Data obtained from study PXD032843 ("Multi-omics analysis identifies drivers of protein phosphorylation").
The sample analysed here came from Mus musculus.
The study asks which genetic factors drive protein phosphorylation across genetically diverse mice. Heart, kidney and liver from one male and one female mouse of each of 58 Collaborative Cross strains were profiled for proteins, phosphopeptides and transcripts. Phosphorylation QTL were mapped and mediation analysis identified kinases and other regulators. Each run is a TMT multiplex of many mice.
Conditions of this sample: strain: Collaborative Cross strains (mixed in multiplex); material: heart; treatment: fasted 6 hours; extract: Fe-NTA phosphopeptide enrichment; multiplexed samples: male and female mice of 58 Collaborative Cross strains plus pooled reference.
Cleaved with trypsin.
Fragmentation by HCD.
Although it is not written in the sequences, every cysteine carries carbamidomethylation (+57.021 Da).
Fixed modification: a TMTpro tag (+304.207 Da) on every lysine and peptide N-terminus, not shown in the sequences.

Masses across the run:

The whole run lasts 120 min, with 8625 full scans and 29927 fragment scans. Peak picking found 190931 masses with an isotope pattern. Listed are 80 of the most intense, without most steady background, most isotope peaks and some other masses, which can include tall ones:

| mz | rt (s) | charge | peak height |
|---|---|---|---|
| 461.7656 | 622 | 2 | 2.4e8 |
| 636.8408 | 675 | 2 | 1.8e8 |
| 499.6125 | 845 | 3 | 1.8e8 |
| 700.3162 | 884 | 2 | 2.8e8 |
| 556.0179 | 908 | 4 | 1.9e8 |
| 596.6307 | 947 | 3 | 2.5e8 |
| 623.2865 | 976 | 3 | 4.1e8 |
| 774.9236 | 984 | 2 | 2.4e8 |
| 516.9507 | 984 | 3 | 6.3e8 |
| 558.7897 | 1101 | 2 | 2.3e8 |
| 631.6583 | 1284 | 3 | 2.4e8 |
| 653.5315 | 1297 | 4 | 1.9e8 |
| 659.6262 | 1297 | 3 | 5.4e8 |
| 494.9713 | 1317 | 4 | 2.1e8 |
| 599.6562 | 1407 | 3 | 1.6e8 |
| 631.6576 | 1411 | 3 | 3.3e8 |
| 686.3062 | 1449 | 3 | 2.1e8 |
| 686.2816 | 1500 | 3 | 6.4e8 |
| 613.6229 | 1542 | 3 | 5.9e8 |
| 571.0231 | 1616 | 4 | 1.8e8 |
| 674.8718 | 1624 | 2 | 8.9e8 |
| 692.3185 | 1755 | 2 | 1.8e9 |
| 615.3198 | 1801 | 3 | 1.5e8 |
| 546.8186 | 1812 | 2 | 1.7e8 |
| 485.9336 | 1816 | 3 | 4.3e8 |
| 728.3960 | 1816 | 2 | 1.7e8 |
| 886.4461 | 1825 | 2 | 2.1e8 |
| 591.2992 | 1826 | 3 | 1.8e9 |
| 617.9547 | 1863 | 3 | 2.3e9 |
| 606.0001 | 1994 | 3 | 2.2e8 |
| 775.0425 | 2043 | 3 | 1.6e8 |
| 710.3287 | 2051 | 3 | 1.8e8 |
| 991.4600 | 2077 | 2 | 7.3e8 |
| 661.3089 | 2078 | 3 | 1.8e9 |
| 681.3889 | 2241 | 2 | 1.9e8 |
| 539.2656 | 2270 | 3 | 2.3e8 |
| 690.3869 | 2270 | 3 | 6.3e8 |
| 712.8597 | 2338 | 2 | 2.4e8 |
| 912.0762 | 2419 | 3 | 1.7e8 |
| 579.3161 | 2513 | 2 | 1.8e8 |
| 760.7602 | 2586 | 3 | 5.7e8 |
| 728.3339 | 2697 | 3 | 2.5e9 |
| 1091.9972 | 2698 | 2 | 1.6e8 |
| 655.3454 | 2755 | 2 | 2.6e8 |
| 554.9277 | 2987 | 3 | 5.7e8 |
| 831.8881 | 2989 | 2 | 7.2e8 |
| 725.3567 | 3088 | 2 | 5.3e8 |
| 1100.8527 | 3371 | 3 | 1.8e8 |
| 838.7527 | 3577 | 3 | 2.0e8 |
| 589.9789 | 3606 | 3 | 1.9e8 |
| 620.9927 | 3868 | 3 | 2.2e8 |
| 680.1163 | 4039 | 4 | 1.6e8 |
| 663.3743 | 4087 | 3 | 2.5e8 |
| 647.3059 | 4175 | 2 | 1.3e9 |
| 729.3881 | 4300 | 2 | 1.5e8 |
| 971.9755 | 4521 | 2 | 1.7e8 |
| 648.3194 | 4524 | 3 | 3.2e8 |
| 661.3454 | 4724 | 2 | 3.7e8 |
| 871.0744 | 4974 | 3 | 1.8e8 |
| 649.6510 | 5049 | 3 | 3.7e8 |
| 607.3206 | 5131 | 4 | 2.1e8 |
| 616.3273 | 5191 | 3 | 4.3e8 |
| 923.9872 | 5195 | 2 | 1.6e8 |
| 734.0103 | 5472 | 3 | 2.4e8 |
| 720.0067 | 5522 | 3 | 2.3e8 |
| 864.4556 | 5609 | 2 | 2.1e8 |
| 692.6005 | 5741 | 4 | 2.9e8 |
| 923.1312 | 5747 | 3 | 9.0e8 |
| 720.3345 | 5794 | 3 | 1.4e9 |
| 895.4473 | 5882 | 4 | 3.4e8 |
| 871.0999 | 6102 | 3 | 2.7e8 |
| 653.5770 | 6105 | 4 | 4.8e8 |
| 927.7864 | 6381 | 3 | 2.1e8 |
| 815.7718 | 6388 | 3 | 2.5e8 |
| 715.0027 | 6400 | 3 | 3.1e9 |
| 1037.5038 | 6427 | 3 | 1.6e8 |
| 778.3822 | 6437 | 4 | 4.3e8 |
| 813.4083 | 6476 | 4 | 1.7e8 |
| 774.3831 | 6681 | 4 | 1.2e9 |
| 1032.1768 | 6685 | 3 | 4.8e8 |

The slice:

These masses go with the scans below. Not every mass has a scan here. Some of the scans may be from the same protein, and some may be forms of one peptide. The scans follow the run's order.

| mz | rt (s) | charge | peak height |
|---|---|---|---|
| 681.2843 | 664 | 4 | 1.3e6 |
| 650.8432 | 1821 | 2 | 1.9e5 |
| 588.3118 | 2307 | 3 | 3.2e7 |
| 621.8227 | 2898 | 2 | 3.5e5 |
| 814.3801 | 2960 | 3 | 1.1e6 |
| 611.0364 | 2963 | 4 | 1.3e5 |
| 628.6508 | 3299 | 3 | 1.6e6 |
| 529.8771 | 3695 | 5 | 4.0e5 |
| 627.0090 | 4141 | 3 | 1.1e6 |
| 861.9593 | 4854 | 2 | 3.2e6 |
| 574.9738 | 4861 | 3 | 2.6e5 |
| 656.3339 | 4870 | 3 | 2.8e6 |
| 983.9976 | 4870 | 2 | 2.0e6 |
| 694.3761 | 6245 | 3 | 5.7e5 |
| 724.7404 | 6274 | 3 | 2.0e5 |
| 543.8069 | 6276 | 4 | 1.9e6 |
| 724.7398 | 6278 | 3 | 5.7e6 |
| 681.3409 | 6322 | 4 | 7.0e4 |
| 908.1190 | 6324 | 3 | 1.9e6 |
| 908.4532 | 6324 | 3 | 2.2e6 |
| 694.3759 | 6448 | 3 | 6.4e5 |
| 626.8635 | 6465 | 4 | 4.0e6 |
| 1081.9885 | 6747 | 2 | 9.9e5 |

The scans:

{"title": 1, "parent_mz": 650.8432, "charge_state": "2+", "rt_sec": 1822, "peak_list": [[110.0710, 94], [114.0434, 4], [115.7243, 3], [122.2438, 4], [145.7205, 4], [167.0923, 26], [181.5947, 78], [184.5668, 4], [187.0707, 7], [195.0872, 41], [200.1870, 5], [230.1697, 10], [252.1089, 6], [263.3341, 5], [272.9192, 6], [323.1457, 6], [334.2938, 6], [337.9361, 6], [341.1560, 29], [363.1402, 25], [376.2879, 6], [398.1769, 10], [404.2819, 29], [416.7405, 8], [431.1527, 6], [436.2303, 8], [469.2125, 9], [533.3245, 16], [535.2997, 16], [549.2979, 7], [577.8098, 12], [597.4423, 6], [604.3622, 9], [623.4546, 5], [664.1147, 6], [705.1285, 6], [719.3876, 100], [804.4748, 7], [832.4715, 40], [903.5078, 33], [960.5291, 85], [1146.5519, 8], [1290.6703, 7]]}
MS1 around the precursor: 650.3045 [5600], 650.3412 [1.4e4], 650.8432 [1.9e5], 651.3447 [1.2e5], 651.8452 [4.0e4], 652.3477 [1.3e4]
Ions assigned:
ion	m/z
y3	341.1560
y4	398.1769
y5	469.2125
b1	404.2819
b2	533.3245
b3	604.3622
b4	719.3876
b5	832.4715
b6	903.5078
b7	960.5291
b8++	549.2979
b9++	577.8098
y2-NH3	187.0707
y3-H2O	323.1457
a1	376.2879
a5	804.4748
int(GH-CO)	167.0923
int(GH)	195.0872
int(GHG)	252.1089
imm. H	110.0710
First choice: VEADLAGHGQ
How sure: 0.95
Alternative assignments: -

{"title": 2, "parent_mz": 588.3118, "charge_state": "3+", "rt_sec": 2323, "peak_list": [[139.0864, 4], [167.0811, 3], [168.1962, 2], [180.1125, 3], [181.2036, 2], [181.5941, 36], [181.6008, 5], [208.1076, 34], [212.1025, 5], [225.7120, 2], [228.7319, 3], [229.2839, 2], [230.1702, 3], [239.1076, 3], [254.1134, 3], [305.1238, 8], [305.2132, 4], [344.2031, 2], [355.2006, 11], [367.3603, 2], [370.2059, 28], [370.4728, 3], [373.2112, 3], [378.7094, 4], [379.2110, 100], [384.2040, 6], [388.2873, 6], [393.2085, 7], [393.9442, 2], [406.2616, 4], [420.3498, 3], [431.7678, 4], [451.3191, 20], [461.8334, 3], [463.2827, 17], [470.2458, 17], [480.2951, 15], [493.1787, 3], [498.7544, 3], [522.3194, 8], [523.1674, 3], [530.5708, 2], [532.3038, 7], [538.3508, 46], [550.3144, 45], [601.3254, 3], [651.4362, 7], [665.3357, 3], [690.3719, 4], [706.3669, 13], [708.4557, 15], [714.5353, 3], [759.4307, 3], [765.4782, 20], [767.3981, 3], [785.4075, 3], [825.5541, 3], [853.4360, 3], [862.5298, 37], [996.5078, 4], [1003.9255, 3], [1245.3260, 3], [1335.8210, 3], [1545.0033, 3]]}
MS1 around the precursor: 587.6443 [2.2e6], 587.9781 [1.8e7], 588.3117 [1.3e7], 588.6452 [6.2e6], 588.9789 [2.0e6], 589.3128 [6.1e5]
Ions assigned:
ion	m/z
y1	451.3191
y2	538.3508
y3	651.4362
y4	708.4557
y5	765.4782
y6	862.5298
y6++	431.7678
y7++	480.2951
b1	406.2616
b2	463.2827
b3	550.3144
b3-H2O	532.3038
b5-H3PO4	706.3669
a3	522.3194
int(PGG)	212.1025
cleaved tag	305.2132
First choice: TGSSS[Phospho]PPGGLSK
How sure: 0.90
Alternative assignments: TGSS[Phospho]SPPGGLSK (confidence 0.05)
Same sequence; the site is what is uncertain.

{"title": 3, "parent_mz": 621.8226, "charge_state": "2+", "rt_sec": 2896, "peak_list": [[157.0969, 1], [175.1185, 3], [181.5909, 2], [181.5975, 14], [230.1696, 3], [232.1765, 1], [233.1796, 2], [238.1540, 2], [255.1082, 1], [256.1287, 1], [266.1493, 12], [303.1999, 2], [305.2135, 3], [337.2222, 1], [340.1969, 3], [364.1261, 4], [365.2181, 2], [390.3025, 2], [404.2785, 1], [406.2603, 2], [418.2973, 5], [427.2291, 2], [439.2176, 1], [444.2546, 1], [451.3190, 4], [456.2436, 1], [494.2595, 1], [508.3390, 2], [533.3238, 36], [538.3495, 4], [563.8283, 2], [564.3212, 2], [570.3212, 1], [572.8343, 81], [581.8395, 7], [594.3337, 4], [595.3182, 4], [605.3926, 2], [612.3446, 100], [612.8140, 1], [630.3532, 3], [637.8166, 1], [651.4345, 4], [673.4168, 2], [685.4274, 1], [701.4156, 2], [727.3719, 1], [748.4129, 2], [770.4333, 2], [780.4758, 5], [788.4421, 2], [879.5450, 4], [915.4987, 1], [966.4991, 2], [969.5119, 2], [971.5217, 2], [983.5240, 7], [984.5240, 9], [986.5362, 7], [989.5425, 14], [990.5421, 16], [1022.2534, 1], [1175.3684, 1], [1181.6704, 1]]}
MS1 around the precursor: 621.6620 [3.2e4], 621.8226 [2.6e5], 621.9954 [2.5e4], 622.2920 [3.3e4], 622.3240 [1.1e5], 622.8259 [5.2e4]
Ions assigned:
ion	m/z
y1	175.1185
b1	418.2973
b2	533.3238
b4	701.4156
b5	788.4421
y4-H3PO4	444.2546
y6-H3PO4	612.3446
y7-H3PO4	727.3719
b5-H2O	770.4333
a1	390.3025
a4	673.4168
precursor-H3PO4++	572.8343
precursor-H2O++	612.8140
int(PAS)	256.1287
cleaved tag	305.2135
First choice: LDPASLS[Phospho]R
How sure: 0.60
Alternative assignments: LDPAS[Phospho]LSR (confidence 0.10)
Same sequence; the site is what is uncertain.

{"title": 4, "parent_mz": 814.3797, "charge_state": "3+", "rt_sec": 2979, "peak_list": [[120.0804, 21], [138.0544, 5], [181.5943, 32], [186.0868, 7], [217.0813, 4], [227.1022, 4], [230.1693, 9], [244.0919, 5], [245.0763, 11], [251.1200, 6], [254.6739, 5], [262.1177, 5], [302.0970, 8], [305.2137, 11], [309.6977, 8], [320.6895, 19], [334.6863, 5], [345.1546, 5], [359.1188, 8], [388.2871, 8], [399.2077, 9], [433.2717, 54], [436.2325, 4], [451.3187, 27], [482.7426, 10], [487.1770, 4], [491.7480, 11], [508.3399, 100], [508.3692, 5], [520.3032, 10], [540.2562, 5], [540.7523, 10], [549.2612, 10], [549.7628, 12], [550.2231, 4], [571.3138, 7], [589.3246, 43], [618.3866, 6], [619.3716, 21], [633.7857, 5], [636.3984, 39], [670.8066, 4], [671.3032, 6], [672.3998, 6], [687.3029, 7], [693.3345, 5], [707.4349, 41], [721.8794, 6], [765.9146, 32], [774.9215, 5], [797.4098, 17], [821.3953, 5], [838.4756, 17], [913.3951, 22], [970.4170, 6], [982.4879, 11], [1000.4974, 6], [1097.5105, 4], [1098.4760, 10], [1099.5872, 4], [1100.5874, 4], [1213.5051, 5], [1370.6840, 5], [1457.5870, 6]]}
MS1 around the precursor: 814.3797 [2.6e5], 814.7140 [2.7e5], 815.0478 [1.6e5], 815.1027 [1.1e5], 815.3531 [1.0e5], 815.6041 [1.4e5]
Ions assigned:
ion	m/z
y1	451.3187
y2	508.3399
y2++	254.6739
y3	636.3984
y4	707.4349
y5	838.4756
y8	1099.5872
b1	433.2717
b2	520.3032
b3	687.3029
b5	913.3951
b6	970.4170
b7	1098.4760
b8	1213.5051
y3-H2O	618.3866
y3-NH3	619.3716
b3-H3PO4	589.3246
b7-H3PO4	1000.4974
int(GQ)	186.0868
int(DE-CO)	217.0813
int(PE)	227.1022
int(QD)	244.0919
int(DE)	245.0763
int(GGF)	262.1177
int(DEG)	302.0970
int(DEGG)	359.1188
imm. F	120.0804
cleaved tag	305.2137
y8 iso1	1100.5874
First choice: QSS[Phospho]PEGQDEGGFMAQGK
How sure: 0.98
Alternative assignments: -

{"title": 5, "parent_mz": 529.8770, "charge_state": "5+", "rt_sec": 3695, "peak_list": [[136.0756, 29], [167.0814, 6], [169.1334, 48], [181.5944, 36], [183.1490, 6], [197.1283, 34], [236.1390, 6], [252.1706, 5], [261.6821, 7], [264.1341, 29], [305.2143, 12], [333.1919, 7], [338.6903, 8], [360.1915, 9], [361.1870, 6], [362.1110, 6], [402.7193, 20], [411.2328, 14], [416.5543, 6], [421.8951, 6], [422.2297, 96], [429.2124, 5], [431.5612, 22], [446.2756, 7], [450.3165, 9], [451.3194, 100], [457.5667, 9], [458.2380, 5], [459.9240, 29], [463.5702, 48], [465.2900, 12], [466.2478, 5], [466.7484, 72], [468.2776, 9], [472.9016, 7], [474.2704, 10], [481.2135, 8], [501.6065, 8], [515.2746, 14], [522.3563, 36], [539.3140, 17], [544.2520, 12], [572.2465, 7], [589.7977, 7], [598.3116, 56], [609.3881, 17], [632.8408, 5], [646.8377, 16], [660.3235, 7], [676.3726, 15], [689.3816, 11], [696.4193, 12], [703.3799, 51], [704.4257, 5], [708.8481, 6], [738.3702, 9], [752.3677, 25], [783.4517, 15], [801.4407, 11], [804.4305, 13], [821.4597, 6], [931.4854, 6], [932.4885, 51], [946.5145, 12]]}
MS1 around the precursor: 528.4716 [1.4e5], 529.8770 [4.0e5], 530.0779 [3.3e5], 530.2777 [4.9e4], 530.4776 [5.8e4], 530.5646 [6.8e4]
Ions assigned:
ion	m/z
y1	451.3194
y2	522.3563
y2++	261.6821
y3	609.3881
y4	696.4193
y5	783.4517
y6	946.5145
b1	468.2776
b2	539.3140
b3	676.3726
b3++	338.6903
b4	804.4305
b4++	402.7193
b5	932.4885
b5++	466.7484
b6++	515.2746
b10++	752.3677
b5-NH3++	458.2380
b8-H3PO4++	598.3116
b9-H3PO4++	646.8377
b10-H3PO4++	703.3799
b12-H3PO4++	801.4407
int(PV-CO)	169.1334
int(PV)	197.1283
int(PVY)	360.1915
int(PPS[Phospho])	362.1110
int(PPS[Phospho]PL)	572.2465
imm. Y	136.0756
cleaved tag	305.2143
First choice: YAHQQPPS[Phospho]PLPVYSSSAK
How sure: 0.99
Alternative assignments: -

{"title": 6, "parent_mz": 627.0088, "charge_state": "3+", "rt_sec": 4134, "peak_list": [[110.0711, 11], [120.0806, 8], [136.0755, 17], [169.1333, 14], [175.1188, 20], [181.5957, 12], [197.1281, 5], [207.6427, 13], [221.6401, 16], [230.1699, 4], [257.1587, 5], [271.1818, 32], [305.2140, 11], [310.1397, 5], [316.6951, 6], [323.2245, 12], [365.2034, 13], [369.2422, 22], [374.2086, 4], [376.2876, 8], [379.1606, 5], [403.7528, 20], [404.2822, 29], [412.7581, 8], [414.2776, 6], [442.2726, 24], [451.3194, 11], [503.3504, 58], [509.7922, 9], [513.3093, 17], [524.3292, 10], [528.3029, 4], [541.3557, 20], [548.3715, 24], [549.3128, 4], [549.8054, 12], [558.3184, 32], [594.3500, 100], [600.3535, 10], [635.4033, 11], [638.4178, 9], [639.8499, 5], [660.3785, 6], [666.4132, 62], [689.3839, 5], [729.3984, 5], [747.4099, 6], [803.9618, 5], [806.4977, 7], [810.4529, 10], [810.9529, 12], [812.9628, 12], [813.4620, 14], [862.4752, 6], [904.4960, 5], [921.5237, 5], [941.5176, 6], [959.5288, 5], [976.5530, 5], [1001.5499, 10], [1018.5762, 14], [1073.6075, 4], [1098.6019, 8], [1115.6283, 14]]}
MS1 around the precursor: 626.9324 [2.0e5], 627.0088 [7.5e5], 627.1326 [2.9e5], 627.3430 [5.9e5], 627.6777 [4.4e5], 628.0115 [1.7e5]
Ions assigned:
ion	m/z
y1	175.1188
y4	541.3557
y4++	271.1818
y6++	369.2422
b1	404.2822
b2	503.3504
b3	666.4132
y4-NH3	524.3292
y7-H3PO4	806.4977
y7-H3PO4++	403.7528
y8-H3PO4	921.5237
y9-H3PO4	1018.5762
y9-H3PO4++	509.7922
y10-H3PO4	1115.6283
y10-H3PO4++	558.3184
y11-H3PO4++	639.8499
y12-H3PO4++	689.3839
b12-H3PO4++	803.9618
a1	376.2876
a3	638.4178
precursor-H3PO4+++	594.3500
int(PV-CO)	169.1333
int(PV)	197.1281
int(PPD)	310.1397
imm. Y	136.0755
cleaved tag	305.2140
First choice: VVYPPDS[Phospho]PVPLRR
How sure: 0.99
Alternative assignments: -

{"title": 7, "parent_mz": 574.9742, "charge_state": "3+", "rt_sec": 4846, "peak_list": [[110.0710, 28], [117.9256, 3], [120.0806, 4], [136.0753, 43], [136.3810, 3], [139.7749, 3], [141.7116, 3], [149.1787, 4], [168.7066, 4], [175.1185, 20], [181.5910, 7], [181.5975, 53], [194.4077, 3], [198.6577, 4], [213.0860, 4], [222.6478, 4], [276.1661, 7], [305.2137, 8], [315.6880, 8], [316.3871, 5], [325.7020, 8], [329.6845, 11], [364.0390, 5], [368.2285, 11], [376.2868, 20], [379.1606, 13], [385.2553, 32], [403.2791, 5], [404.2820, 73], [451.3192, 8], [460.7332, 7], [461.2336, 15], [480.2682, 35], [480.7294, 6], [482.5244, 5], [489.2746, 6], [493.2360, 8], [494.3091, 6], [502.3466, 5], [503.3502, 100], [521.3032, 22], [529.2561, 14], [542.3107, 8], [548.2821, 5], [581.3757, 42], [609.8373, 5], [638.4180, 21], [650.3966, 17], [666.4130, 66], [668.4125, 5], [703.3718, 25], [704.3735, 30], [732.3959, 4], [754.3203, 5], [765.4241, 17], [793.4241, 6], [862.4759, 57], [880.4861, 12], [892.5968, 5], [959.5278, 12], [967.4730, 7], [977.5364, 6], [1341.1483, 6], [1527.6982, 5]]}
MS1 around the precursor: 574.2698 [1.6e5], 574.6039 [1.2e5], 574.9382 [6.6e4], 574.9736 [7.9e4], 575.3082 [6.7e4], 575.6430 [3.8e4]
Relative to scan 6, this peptide measures about 156.10 Da lighter. The peaks in common include scan 6's b1, b2, b3 and y1. Shifted by that mass: scan 6's y4 to 385.2553 (y3 here).
Ions assigned:
ion	m/z
y1	175.1185
y3	385.2553
y5	581.3757
y8++	480.7294
y9++	529.2561
b1	404.2820
b2	503.3502
b3	666.4130
y3-NH3	368.2285
y6-H3PO4	650.3966
y6-H3PO4++	325.7020
y7-H3PO4	765.4241
y8-H3PO4	862.4759
y9-H3PO4	959.5278
y9-H3PO4++	480.2682
a1	376.2868
a3	638.4180
precursor-H3PO4+++	542.3107
int(PD)	213.0860
imm. Y	136.0753
cleaved tag	305.2137
First choice: VVYPPDS[Phospho]PVPLR
How sure: 0.99
Alternative assignments: -

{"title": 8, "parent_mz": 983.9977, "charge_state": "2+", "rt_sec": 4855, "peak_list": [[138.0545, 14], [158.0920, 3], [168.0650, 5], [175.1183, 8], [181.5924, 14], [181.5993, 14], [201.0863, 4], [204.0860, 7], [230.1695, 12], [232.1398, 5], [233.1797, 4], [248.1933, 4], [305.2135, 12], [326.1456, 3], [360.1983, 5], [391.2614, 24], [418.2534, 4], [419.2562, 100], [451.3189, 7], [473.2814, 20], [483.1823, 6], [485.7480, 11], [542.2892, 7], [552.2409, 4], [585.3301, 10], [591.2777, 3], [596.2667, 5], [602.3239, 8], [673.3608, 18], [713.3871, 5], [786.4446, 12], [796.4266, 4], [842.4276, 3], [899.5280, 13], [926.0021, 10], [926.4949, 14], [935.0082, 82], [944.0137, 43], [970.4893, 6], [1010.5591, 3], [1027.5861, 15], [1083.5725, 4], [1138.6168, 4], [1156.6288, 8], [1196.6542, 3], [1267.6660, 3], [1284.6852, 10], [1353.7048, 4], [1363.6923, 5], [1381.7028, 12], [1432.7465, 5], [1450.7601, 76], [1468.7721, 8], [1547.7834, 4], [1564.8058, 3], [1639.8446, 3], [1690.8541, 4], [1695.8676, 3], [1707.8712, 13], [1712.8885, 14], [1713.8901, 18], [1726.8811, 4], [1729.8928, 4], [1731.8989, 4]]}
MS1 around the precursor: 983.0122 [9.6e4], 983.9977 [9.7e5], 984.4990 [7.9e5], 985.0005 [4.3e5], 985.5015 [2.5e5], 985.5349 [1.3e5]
Ions assigned:
ion	m/z
y1	175.1183
y2	232.1398
y3	360.1983
y4	473.2814
y5	602.3239
y6	673.3608
y7	786.4446
y8	899.5280
y9	1027.5861
y10	1156.6288
y11	1284.6852
b1	419.2562
y1-NH3	158.0920
y9-NH3	1010.5591
y10-H2O	1138.6168
y11-NH3	1267.6660
y12-H3PO4	1353.7048
y13-H3PO4	1450.7601
b3-H3PO4	585.3301
b4-H3PO4	713.3871
b5-H3PO4	842.4276
b6-H3PO4	970.4893
b7-H3PO4	1083.5725
b8-H3PO4	1196.6542
a1	391.2614
precursor-H3PO4++	935.0082
int(AE)	201.0863
cleaved tag	305.2135
First choice: NPS[Phospho]QEQLIAELQGR
How sure: 0.99
Alternative assignments: -

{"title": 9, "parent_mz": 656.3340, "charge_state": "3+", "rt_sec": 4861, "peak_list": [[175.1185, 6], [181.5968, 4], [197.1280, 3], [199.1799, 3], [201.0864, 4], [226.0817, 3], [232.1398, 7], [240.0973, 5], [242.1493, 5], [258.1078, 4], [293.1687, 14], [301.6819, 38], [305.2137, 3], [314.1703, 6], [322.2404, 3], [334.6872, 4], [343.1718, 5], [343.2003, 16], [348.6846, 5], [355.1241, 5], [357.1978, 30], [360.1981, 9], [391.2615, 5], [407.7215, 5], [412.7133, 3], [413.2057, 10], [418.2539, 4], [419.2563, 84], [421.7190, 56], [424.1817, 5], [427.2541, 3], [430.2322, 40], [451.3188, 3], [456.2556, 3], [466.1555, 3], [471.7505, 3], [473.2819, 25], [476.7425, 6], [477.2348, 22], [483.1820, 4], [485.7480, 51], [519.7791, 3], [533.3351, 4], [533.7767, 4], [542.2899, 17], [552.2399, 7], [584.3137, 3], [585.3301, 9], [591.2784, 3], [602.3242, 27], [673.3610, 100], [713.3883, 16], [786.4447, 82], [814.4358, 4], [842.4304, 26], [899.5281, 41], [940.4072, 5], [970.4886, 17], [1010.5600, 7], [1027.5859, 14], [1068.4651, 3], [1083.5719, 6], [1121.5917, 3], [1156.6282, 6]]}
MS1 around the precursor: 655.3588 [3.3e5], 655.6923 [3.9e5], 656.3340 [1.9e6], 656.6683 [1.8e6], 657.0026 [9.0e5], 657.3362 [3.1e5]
Same neutral mass as scan 8, at another charge and at about the same time. Recurring here: scan 8's y3, y4, y5, y6, y7, y8, y9 and y10.
Ions assigned:
ion	m/z
y1	175.1185
y2	232.1398
y3	360.1981
y4	473.2819
y5	602.3242
y6	673.3610
y7	786.4447
y8	899.5281
y9	1027.5859
y10	1156.6282
b1	419.2563
b5	940.4072
b6	1068.4651
y3-NH3	343.1718
y4-NH3	456.2556
y5-H2O	584.3137
y9-NH3	1010.5600
b3-H3PO4	585.3301
b4-H3PO4	713.3883
b5-H3PO4	842.4304
b6-H3PO4	970.4886
b7-H3PO4	1083.5719
a1	391.2615
int(AE)	201.0864
int(QE-H2O)	240.0973
int(QL)	242.1493
int(QE)	258.1078
int(IAE)	314.1703
int(LIAE)	427.2541
cleaved tag	305.2137
First choice: NPS[Phospho]QEQLIAELQGR
How sure: 0.99
Alternative assignments: -

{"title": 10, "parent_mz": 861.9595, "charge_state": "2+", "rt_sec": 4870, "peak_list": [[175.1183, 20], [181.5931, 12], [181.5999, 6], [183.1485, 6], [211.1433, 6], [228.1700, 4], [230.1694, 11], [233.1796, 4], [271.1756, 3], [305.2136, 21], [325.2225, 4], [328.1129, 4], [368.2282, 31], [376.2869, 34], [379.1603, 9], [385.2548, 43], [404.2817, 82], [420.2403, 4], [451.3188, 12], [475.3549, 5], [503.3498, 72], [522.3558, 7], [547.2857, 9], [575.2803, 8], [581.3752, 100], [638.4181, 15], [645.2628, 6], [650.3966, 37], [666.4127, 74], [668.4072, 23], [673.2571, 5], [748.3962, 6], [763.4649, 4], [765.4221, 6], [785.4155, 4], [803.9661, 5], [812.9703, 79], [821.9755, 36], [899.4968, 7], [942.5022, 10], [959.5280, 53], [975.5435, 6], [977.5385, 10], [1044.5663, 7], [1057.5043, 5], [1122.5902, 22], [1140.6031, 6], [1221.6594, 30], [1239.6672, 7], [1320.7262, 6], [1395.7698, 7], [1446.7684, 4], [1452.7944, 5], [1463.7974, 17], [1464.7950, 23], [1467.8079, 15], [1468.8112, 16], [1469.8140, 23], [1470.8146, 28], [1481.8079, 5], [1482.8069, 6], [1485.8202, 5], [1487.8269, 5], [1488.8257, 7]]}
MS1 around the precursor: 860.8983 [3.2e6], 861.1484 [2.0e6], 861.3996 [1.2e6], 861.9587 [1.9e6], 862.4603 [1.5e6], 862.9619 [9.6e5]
The same neutral mass as scan 7, in a different charge state and at about the same time. The peaks in common include scan 7's b1, b2, b3, y1, y3 and y5.
Ions assigned:
ion	m/z
y1	175.1183
y3	385.2548
y5	581.3752
y9	1057.5043
b1	404.2817
b2	503.3498
b3	666.4127
b4	763.4649
b6	975.5435
y2-NH3	271.1756
y3-NH3	368.2282
y6-H3PO4	650.3966
y7-H3PO4	765.4221
y9-H3PO4	959.5280
y10-H3PO4	1122.5902
y11-H3PO4	1221.6594
b7-H3PO4	1044.5663
a1	376.2869
a2	475.3549
a3	638.4181
precursor-H3PO4++	812.9703
int(PL-CO)	183.1485
int(PL)	211.1433
int(PPDS[Phospho]PV)	673.2571
cleaved tag	305.2136
First choice: VVYPPDS[Phospho]PVPLR
How sure: 0.99
Alternative assignments: -

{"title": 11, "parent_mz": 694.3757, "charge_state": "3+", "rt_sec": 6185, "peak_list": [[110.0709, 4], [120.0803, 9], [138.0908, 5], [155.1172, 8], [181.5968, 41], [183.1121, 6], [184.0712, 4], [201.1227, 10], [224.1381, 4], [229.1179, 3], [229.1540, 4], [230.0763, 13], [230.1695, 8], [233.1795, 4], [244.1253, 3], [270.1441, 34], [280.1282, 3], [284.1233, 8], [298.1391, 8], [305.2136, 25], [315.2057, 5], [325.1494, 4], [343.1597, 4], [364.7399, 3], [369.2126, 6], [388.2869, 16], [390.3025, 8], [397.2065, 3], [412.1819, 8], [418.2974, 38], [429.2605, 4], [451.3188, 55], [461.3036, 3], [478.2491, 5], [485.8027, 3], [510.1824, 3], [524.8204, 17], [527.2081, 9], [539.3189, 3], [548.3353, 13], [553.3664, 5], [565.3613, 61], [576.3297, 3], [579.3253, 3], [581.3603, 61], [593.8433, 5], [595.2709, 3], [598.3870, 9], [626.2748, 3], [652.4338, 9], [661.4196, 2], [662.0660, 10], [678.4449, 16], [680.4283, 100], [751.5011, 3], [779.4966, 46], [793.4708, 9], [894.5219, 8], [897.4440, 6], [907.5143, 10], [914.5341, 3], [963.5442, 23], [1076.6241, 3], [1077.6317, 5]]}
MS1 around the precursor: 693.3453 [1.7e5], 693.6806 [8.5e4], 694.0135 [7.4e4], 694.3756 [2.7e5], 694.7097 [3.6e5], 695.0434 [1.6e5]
Ions assigned:
ion	m/z
y1	451.3188
y2	565.3613
y3	678.4449
y4	793.4708
y5	907.5143
b1	418.2974
b2	581.3603
b3	680.4283
b4	779.4966
b5	894.5219
y2-NH3	548.3353
y3-NH3	661.4196
b6-H3PO4	963.5442
b7-H3PO4	1076.6241
a1	390.3025
a2	553.3664
a3	652.4338
a4	751.5011
int(DL-CO)	201.1227
int(DL)	229.1179
int(ND)	230.0763
int(IND)	343.1597
cleaved tag	305.2136
First choice: LYVVDS[Phospho]INDLNK
How sure: 0.99
Alternative assignments: -

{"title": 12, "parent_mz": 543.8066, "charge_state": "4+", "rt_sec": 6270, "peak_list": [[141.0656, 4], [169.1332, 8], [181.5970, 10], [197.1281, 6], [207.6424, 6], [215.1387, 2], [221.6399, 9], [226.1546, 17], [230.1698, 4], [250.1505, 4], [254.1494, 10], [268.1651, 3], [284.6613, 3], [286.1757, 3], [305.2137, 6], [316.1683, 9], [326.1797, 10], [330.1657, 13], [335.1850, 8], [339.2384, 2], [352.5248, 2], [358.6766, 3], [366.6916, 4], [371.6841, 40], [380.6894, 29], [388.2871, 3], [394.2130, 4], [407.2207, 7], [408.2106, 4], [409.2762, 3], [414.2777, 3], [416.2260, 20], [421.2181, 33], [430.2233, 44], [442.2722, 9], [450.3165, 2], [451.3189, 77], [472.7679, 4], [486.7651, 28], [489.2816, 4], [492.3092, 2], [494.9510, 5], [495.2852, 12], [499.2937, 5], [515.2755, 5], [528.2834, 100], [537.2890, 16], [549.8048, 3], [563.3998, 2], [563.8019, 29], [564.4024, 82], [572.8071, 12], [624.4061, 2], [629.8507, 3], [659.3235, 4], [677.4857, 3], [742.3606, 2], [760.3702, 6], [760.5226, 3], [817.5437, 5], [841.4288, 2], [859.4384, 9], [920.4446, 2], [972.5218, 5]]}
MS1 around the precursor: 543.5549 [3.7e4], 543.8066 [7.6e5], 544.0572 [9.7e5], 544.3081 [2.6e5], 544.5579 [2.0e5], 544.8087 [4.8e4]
Ions assigned:
ion	m/z
y1	451.3189
y2	564.4024
y3	677.4857
b1	442.2722
b1++	221.6399
b2	499.2937
b2++	250.1505
b3	659.3235
b3++	330.1657
b4	760.3702
b4++	380.6894
b5	859.4384
b5++	430.2233
b6	972.5218
b6++	486.7651
b7++	537.2890
b8++	572.8071
y4-H3PO4	760.5226
y5-H3PO4	817.5437
y5-H3PO4++	409.2762
b4-H2O	742.3606
b4-H2O++	371.6841
b5-H2O	841.4288
b5-H2O++	421.2181
b7-H2O++	528.2834
b8-H2O++	563.8019
a1	414.2777
int(LT-H2O)	197.1281
int(LT)	215.1387
int(LTA-H2O)	268.1651
int(LTA)	286.1757
cleaved tag	305.2137
First choice: HGCTVLTALGT[Phospho]ILK
How sure: 0.95
Alternative assignments: -

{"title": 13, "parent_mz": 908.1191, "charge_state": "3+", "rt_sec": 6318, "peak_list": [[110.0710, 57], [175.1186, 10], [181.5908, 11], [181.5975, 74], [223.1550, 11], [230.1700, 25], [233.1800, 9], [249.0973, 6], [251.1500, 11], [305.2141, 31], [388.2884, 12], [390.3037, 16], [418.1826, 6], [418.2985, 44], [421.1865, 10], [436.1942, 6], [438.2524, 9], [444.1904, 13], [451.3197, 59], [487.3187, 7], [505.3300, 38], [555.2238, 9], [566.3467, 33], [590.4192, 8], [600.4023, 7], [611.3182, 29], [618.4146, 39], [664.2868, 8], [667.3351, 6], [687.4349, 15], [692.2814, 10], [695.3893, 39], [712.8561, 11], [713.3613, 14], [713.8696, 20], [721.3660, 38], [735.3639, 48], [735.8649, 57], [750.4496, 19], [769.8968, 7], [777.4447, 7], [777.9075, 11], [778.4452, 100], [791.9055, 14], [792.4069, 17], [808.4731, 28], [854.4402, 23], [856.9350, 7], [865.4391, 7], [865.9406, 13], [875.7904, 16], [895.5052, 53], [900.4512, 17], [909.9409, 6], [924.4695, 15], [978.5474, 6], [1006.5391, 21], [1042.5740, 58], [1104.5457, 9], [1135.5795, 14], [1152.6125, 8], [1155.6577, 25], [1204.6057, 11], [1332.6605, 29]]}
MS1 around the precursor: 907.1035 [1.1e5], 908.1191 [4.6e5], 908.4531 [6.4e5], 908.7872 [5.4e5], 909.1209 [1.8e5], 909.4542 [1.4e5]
Ions assigned:
ion	m/z
y1	451.3197
y2	566.3467
y3	695.3893
y4	808.4731
y5	895.5052
y6	1042.5740
y7	1155.6577
b1	418.2985
b2	505.3300
b3	618.4146
b4	778.4452
b6	1006.5391
b7	1135.5795
b2-H2O	487.3187
b3-H2O	600.4023
b8-H3PO4	1204.6057
b9-H3PO4	1332.6605
b10-H3PO4++	735.3639
b11-H3PO4++	791.9055
b12-H3PO4++	865.4391
a1	390.3037
a3	590.4192
a4	750.4496
a6	978.5474
int(HL-CO)	223.1550
int(HL)	251.1500
imm. H	110.0710
cleaved tag	305.2141
b10-H3PO4++ iso1	735.8649
b11-H3PO4++ iso1	792.4069
b12-H3PO4++ iso1	865.9406
First choice: LSLCPMES[Phospho]QHLFSLEDK
How sure: 0.99
Alternative assignments: -

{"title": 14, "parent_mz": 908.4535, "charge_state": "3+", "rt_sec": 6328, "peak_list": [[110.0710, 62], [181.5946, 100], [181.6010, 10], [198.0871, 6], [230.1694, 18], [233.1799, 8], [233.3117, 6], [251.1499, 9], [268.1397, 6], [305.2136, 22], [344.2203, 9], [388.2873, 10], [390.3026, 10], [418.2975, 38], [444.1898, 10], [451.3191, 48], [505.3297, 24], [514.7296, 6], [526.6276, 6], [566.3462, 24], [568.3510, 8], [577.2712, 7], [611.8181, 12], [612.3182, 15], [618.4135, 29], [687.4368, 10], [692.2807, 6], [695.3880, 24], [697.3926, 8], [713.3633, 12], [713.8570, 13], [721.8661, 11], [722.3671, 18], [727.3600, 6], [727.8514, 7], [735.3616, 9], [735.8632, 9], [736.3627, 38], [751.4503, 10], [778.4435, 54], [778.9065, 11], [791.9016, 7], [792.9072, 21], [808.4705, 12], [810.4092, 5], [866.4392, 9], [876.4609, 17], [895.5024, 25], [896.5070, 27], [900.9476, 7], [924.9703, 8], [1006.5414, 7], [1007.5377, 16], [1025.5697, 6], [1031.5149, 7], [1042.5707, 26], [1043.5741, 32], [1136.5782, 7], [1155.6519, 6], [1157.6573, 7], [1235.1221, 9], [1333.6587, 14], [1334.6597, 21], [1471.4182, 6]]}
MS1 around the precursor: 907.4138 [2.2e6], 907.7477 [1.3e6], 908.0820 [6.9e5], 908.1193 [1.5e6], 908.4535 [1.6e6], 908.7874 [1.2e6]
Ions assigned:
ion	m/z
y1	451.3191
y2	566.3462
y3	695.3880
y4	808.4705
y5	895.5024
y6	1042.5707
y7	1155.6519
b1	418.2975
b2	505.3297
b3	618.4135
b4	778.4435
b6	1006.5414
b10-H3PO4++	735.3616
b11-H3PO4++	791.9016
a1	390.3026
imm. H	110.0710
cleaved tag	305.2136
b10-H3PO4++ iso1	735.8632
y5 iso1	896.5070
b6 iso1	1007.5377
y6 iso1	1043.5741
First choice: LSLCPMES[Phospho]QHLFSLEDK at M+1
How sure: 0.99
Alternative assignments: -

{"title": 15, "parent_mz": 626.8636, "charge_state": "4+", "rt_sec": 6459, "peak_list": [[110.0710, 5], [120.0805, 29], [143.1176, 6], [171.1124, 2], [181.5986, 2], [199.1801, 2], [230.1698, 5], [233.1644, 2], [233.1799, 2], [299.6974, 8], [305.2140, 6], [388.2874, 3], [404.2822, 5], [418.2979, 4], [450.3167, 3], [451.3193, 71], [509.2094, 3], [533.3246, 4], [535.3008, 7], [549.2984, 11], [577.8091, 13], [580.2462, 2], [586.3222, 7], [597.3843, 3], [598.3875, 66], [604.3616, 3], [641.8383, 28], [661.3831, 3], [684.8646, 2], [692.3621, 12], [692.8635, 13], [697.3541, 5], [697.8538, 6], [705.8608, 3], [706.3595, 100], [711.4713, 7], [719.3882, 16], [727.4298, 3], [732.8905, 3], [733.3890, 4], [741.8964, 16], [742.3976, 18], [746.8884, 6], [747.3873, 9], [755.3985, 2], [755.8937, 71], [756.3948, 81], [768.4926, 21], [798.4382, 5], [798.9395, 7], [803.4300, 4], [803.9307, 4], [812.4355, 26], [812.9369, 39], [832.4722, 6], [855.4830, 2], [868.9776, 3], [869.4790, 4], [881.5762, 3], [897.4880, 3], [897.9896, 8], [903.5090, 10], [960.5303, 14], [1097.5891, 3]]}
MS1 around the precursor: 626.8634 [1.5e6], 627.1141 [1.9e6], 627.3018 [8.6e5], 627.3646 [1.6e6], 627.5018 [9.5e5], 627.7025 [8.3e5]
Against scan 1, this peptide measures about 1203.75 Da heavier. Recurring here: scan 1's b2, b3, b4, b5, b6, b7, b8++ and b9++.
Ions assigned:
ion	m/z
y1	451.3193
y2	598.3875
y2++	299.6974
y3	711.4713
y4	768.4926
y5	881.5762
b1	404.2822
b2	533.3246
b3	604.3616
b4	719.3882
b5	832.4722
b6	903.5090
b7	960.5303
b8	1097.5891
b8++	549.2984
b9++	577.8091
b10++	641.8383
b11++	706.3595
b12++	755.8937
b13++	812.4355
b14++	868.9776
b15++	897.4880
b11-H2O++	697.3541
b12-H2O++	746.8884
b12-NH3++	747.3873
b13-H2O++	803.4300
int(IG-CO)	143.1176
int(IG)	171.1124
imm. H	110.0710
imm. F	120.0805
cleaved tag	305.2140
b11-H2O++ iso1	697.8538
b12++ iso1	756.3948
b13-H2O++ iso1	803.9307
b13++ iso1	812.9369
b14++ iso1	869.4790
First choice: VEADLAGHGQEVLIGLFK
How sure: 0.99
Alternative assignments: -

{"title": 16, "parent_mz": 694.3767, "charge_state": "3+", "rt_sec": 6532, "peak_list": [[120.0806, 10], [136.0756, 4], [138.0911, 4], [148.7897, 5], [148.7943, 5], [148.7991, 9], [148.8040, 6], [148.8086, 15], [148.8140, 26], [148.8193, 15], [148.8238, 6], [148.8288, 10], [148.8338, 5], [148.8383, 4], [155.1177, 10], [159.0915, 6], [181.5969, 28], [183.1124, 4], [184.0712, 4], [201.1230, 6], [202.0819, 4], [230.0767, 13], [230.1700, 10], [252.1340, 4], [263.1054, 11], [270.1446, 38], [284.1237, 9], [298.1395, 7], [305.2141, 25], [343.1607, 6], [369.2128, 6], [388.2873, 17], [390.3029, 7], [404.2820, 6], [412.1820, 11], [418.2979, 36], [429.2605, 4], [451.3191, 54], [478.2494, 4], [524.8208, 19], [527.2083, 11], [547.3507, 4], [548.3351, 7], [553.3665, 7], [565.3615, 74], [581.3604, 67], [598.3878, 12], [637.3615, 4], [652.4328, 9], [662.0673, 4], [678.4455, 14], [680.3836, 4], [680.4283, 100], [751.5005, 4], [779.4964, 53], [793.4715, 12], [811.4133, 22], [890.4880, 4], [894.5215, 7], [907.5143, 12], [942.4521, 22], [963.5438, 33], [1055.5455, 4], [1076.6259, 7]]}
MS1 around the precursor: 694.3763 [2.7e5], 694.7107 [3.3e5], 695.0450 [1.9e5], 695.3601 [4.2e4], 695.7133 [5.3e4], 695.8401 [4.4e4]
The same precursor as scan 11, but 6 min later. Recurring here: scan 11's b3, b4, b5, y1, y2, y3, y4 and y5.
Ions assigned:
ion	m/z
y1	451.3191
y2	565.3615
y3	678.4455
y4	793.4715
y5	907.5143
b1	418.2979
b2	581.3604
b3	680.4283
b4	779.4964
b5	894.5215
y2-H2O	547.3507
y2-NH3	548.3351
y5-NH3	890.4880
b6-H3PO4	963.5438
b7-H3PO4	1076.6259
a1	390.3029
a2	553.3665
a3	652.4328
a4	751.5005
int(ND-CO)	202.0819
int(ND)	230.0767
int(IND)	343.1607
imm. Y	136.0756
cleaved tag	305.2141
First choice: LYVVDS[Phospho]INDLNK
How sure: 0.99
Alternative assignments: -

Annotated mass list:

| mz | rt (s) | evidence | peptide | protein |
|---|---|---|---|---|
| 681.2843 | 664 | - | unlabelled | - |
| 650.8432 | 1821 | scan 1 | VEADLAGHGQ | Mb |
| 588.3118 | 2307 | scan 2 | TGSSS[Phospho]PPGGLSK (site uncertain) | Pxn |
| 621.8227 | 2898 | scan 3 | LDPASLS[Phospho]R (uncertain) | Pxn, if the peptide is right |
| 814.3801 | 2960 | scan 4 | QSS[Phospho]PEGQDEGGFMAQGK | Pxn |
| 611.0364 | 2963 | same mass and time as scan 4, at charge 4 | QSS[Phospho]PEGQDEGGFMAQGK | Pxn |
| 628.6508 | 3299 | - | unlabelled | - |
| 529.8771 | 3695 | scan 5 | YAHQQPPS[Phospho]PLPVYSSSAK | Pxn |
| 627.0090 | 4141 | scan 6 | VVYPPDS[Phospho]PVPLRR | Pxn |
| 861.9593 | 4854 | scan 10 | VVYPPDS[Phospho]PVPLR | Pxn |
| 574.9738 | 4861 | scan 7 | VVYPPDS[Phospho]PVPLR | Pxn |
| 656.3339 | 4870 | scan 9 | NPS[Phospho]QEQLIAELQGR | Pxn |
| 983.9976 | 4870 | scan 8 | NPS[Phospho]QEQLIAELQGR | Pxn |
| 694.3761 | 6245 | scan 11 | LYVVDS[Phospho]INDLNK | Lsmem1 |
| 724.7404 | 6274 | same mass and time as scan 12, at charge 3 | HGCTVLTALGT[Phospho]ILK | Mb |
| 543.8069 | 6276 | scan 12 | HGCTVLTALGT[Phospho]ILK | Mb |
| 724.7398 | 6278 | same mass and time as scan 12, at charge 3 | HGCTVLTALGT[Phospho]ILK | Mb |
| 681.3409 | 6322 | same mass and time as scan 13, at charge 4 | LSLCPMES[Phospho]QHLFSLEDK | Lsmem1 |
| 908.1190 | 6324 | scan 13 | LSLCPMES[Phospho]QHLFSLEDK | Lsmem1 |
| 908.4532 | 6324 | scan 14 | LSLCPMES[Phospho]QHLFSLEDK at M+1 | Lsmem1 |
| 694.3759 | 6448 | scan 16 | LYVVDS[Phospho]INDLNK | Lsmem1 |
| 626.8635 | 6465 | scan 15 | VEADLAGHGQEVLIGLFK | Mb |
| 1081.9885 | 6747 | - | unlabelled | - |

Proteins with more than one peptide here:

- Scans 1, 12 and 15: 3 peptides of Myoglobin (Mb, P04247). These scans cover residues 18-35 and 65-78 of its 154 residues.
- Scans 2, 4, 5, 6, 7, 8, 9 and 10: 6 peptides of Paxillin (Pxn, A0A1D5RMM8). These scans cover residues 76-93, 589-602, 644-656 and 772-800 of its 1062 residues. Scan 3 may belong here too.
- Scans 11, 13, 14 and 16: 2 peptides of Leucine-rich single-pass membrane protein 1 (Lsmem1, Q3UQS2). These scans cover residues 19-47 of its 128 residues.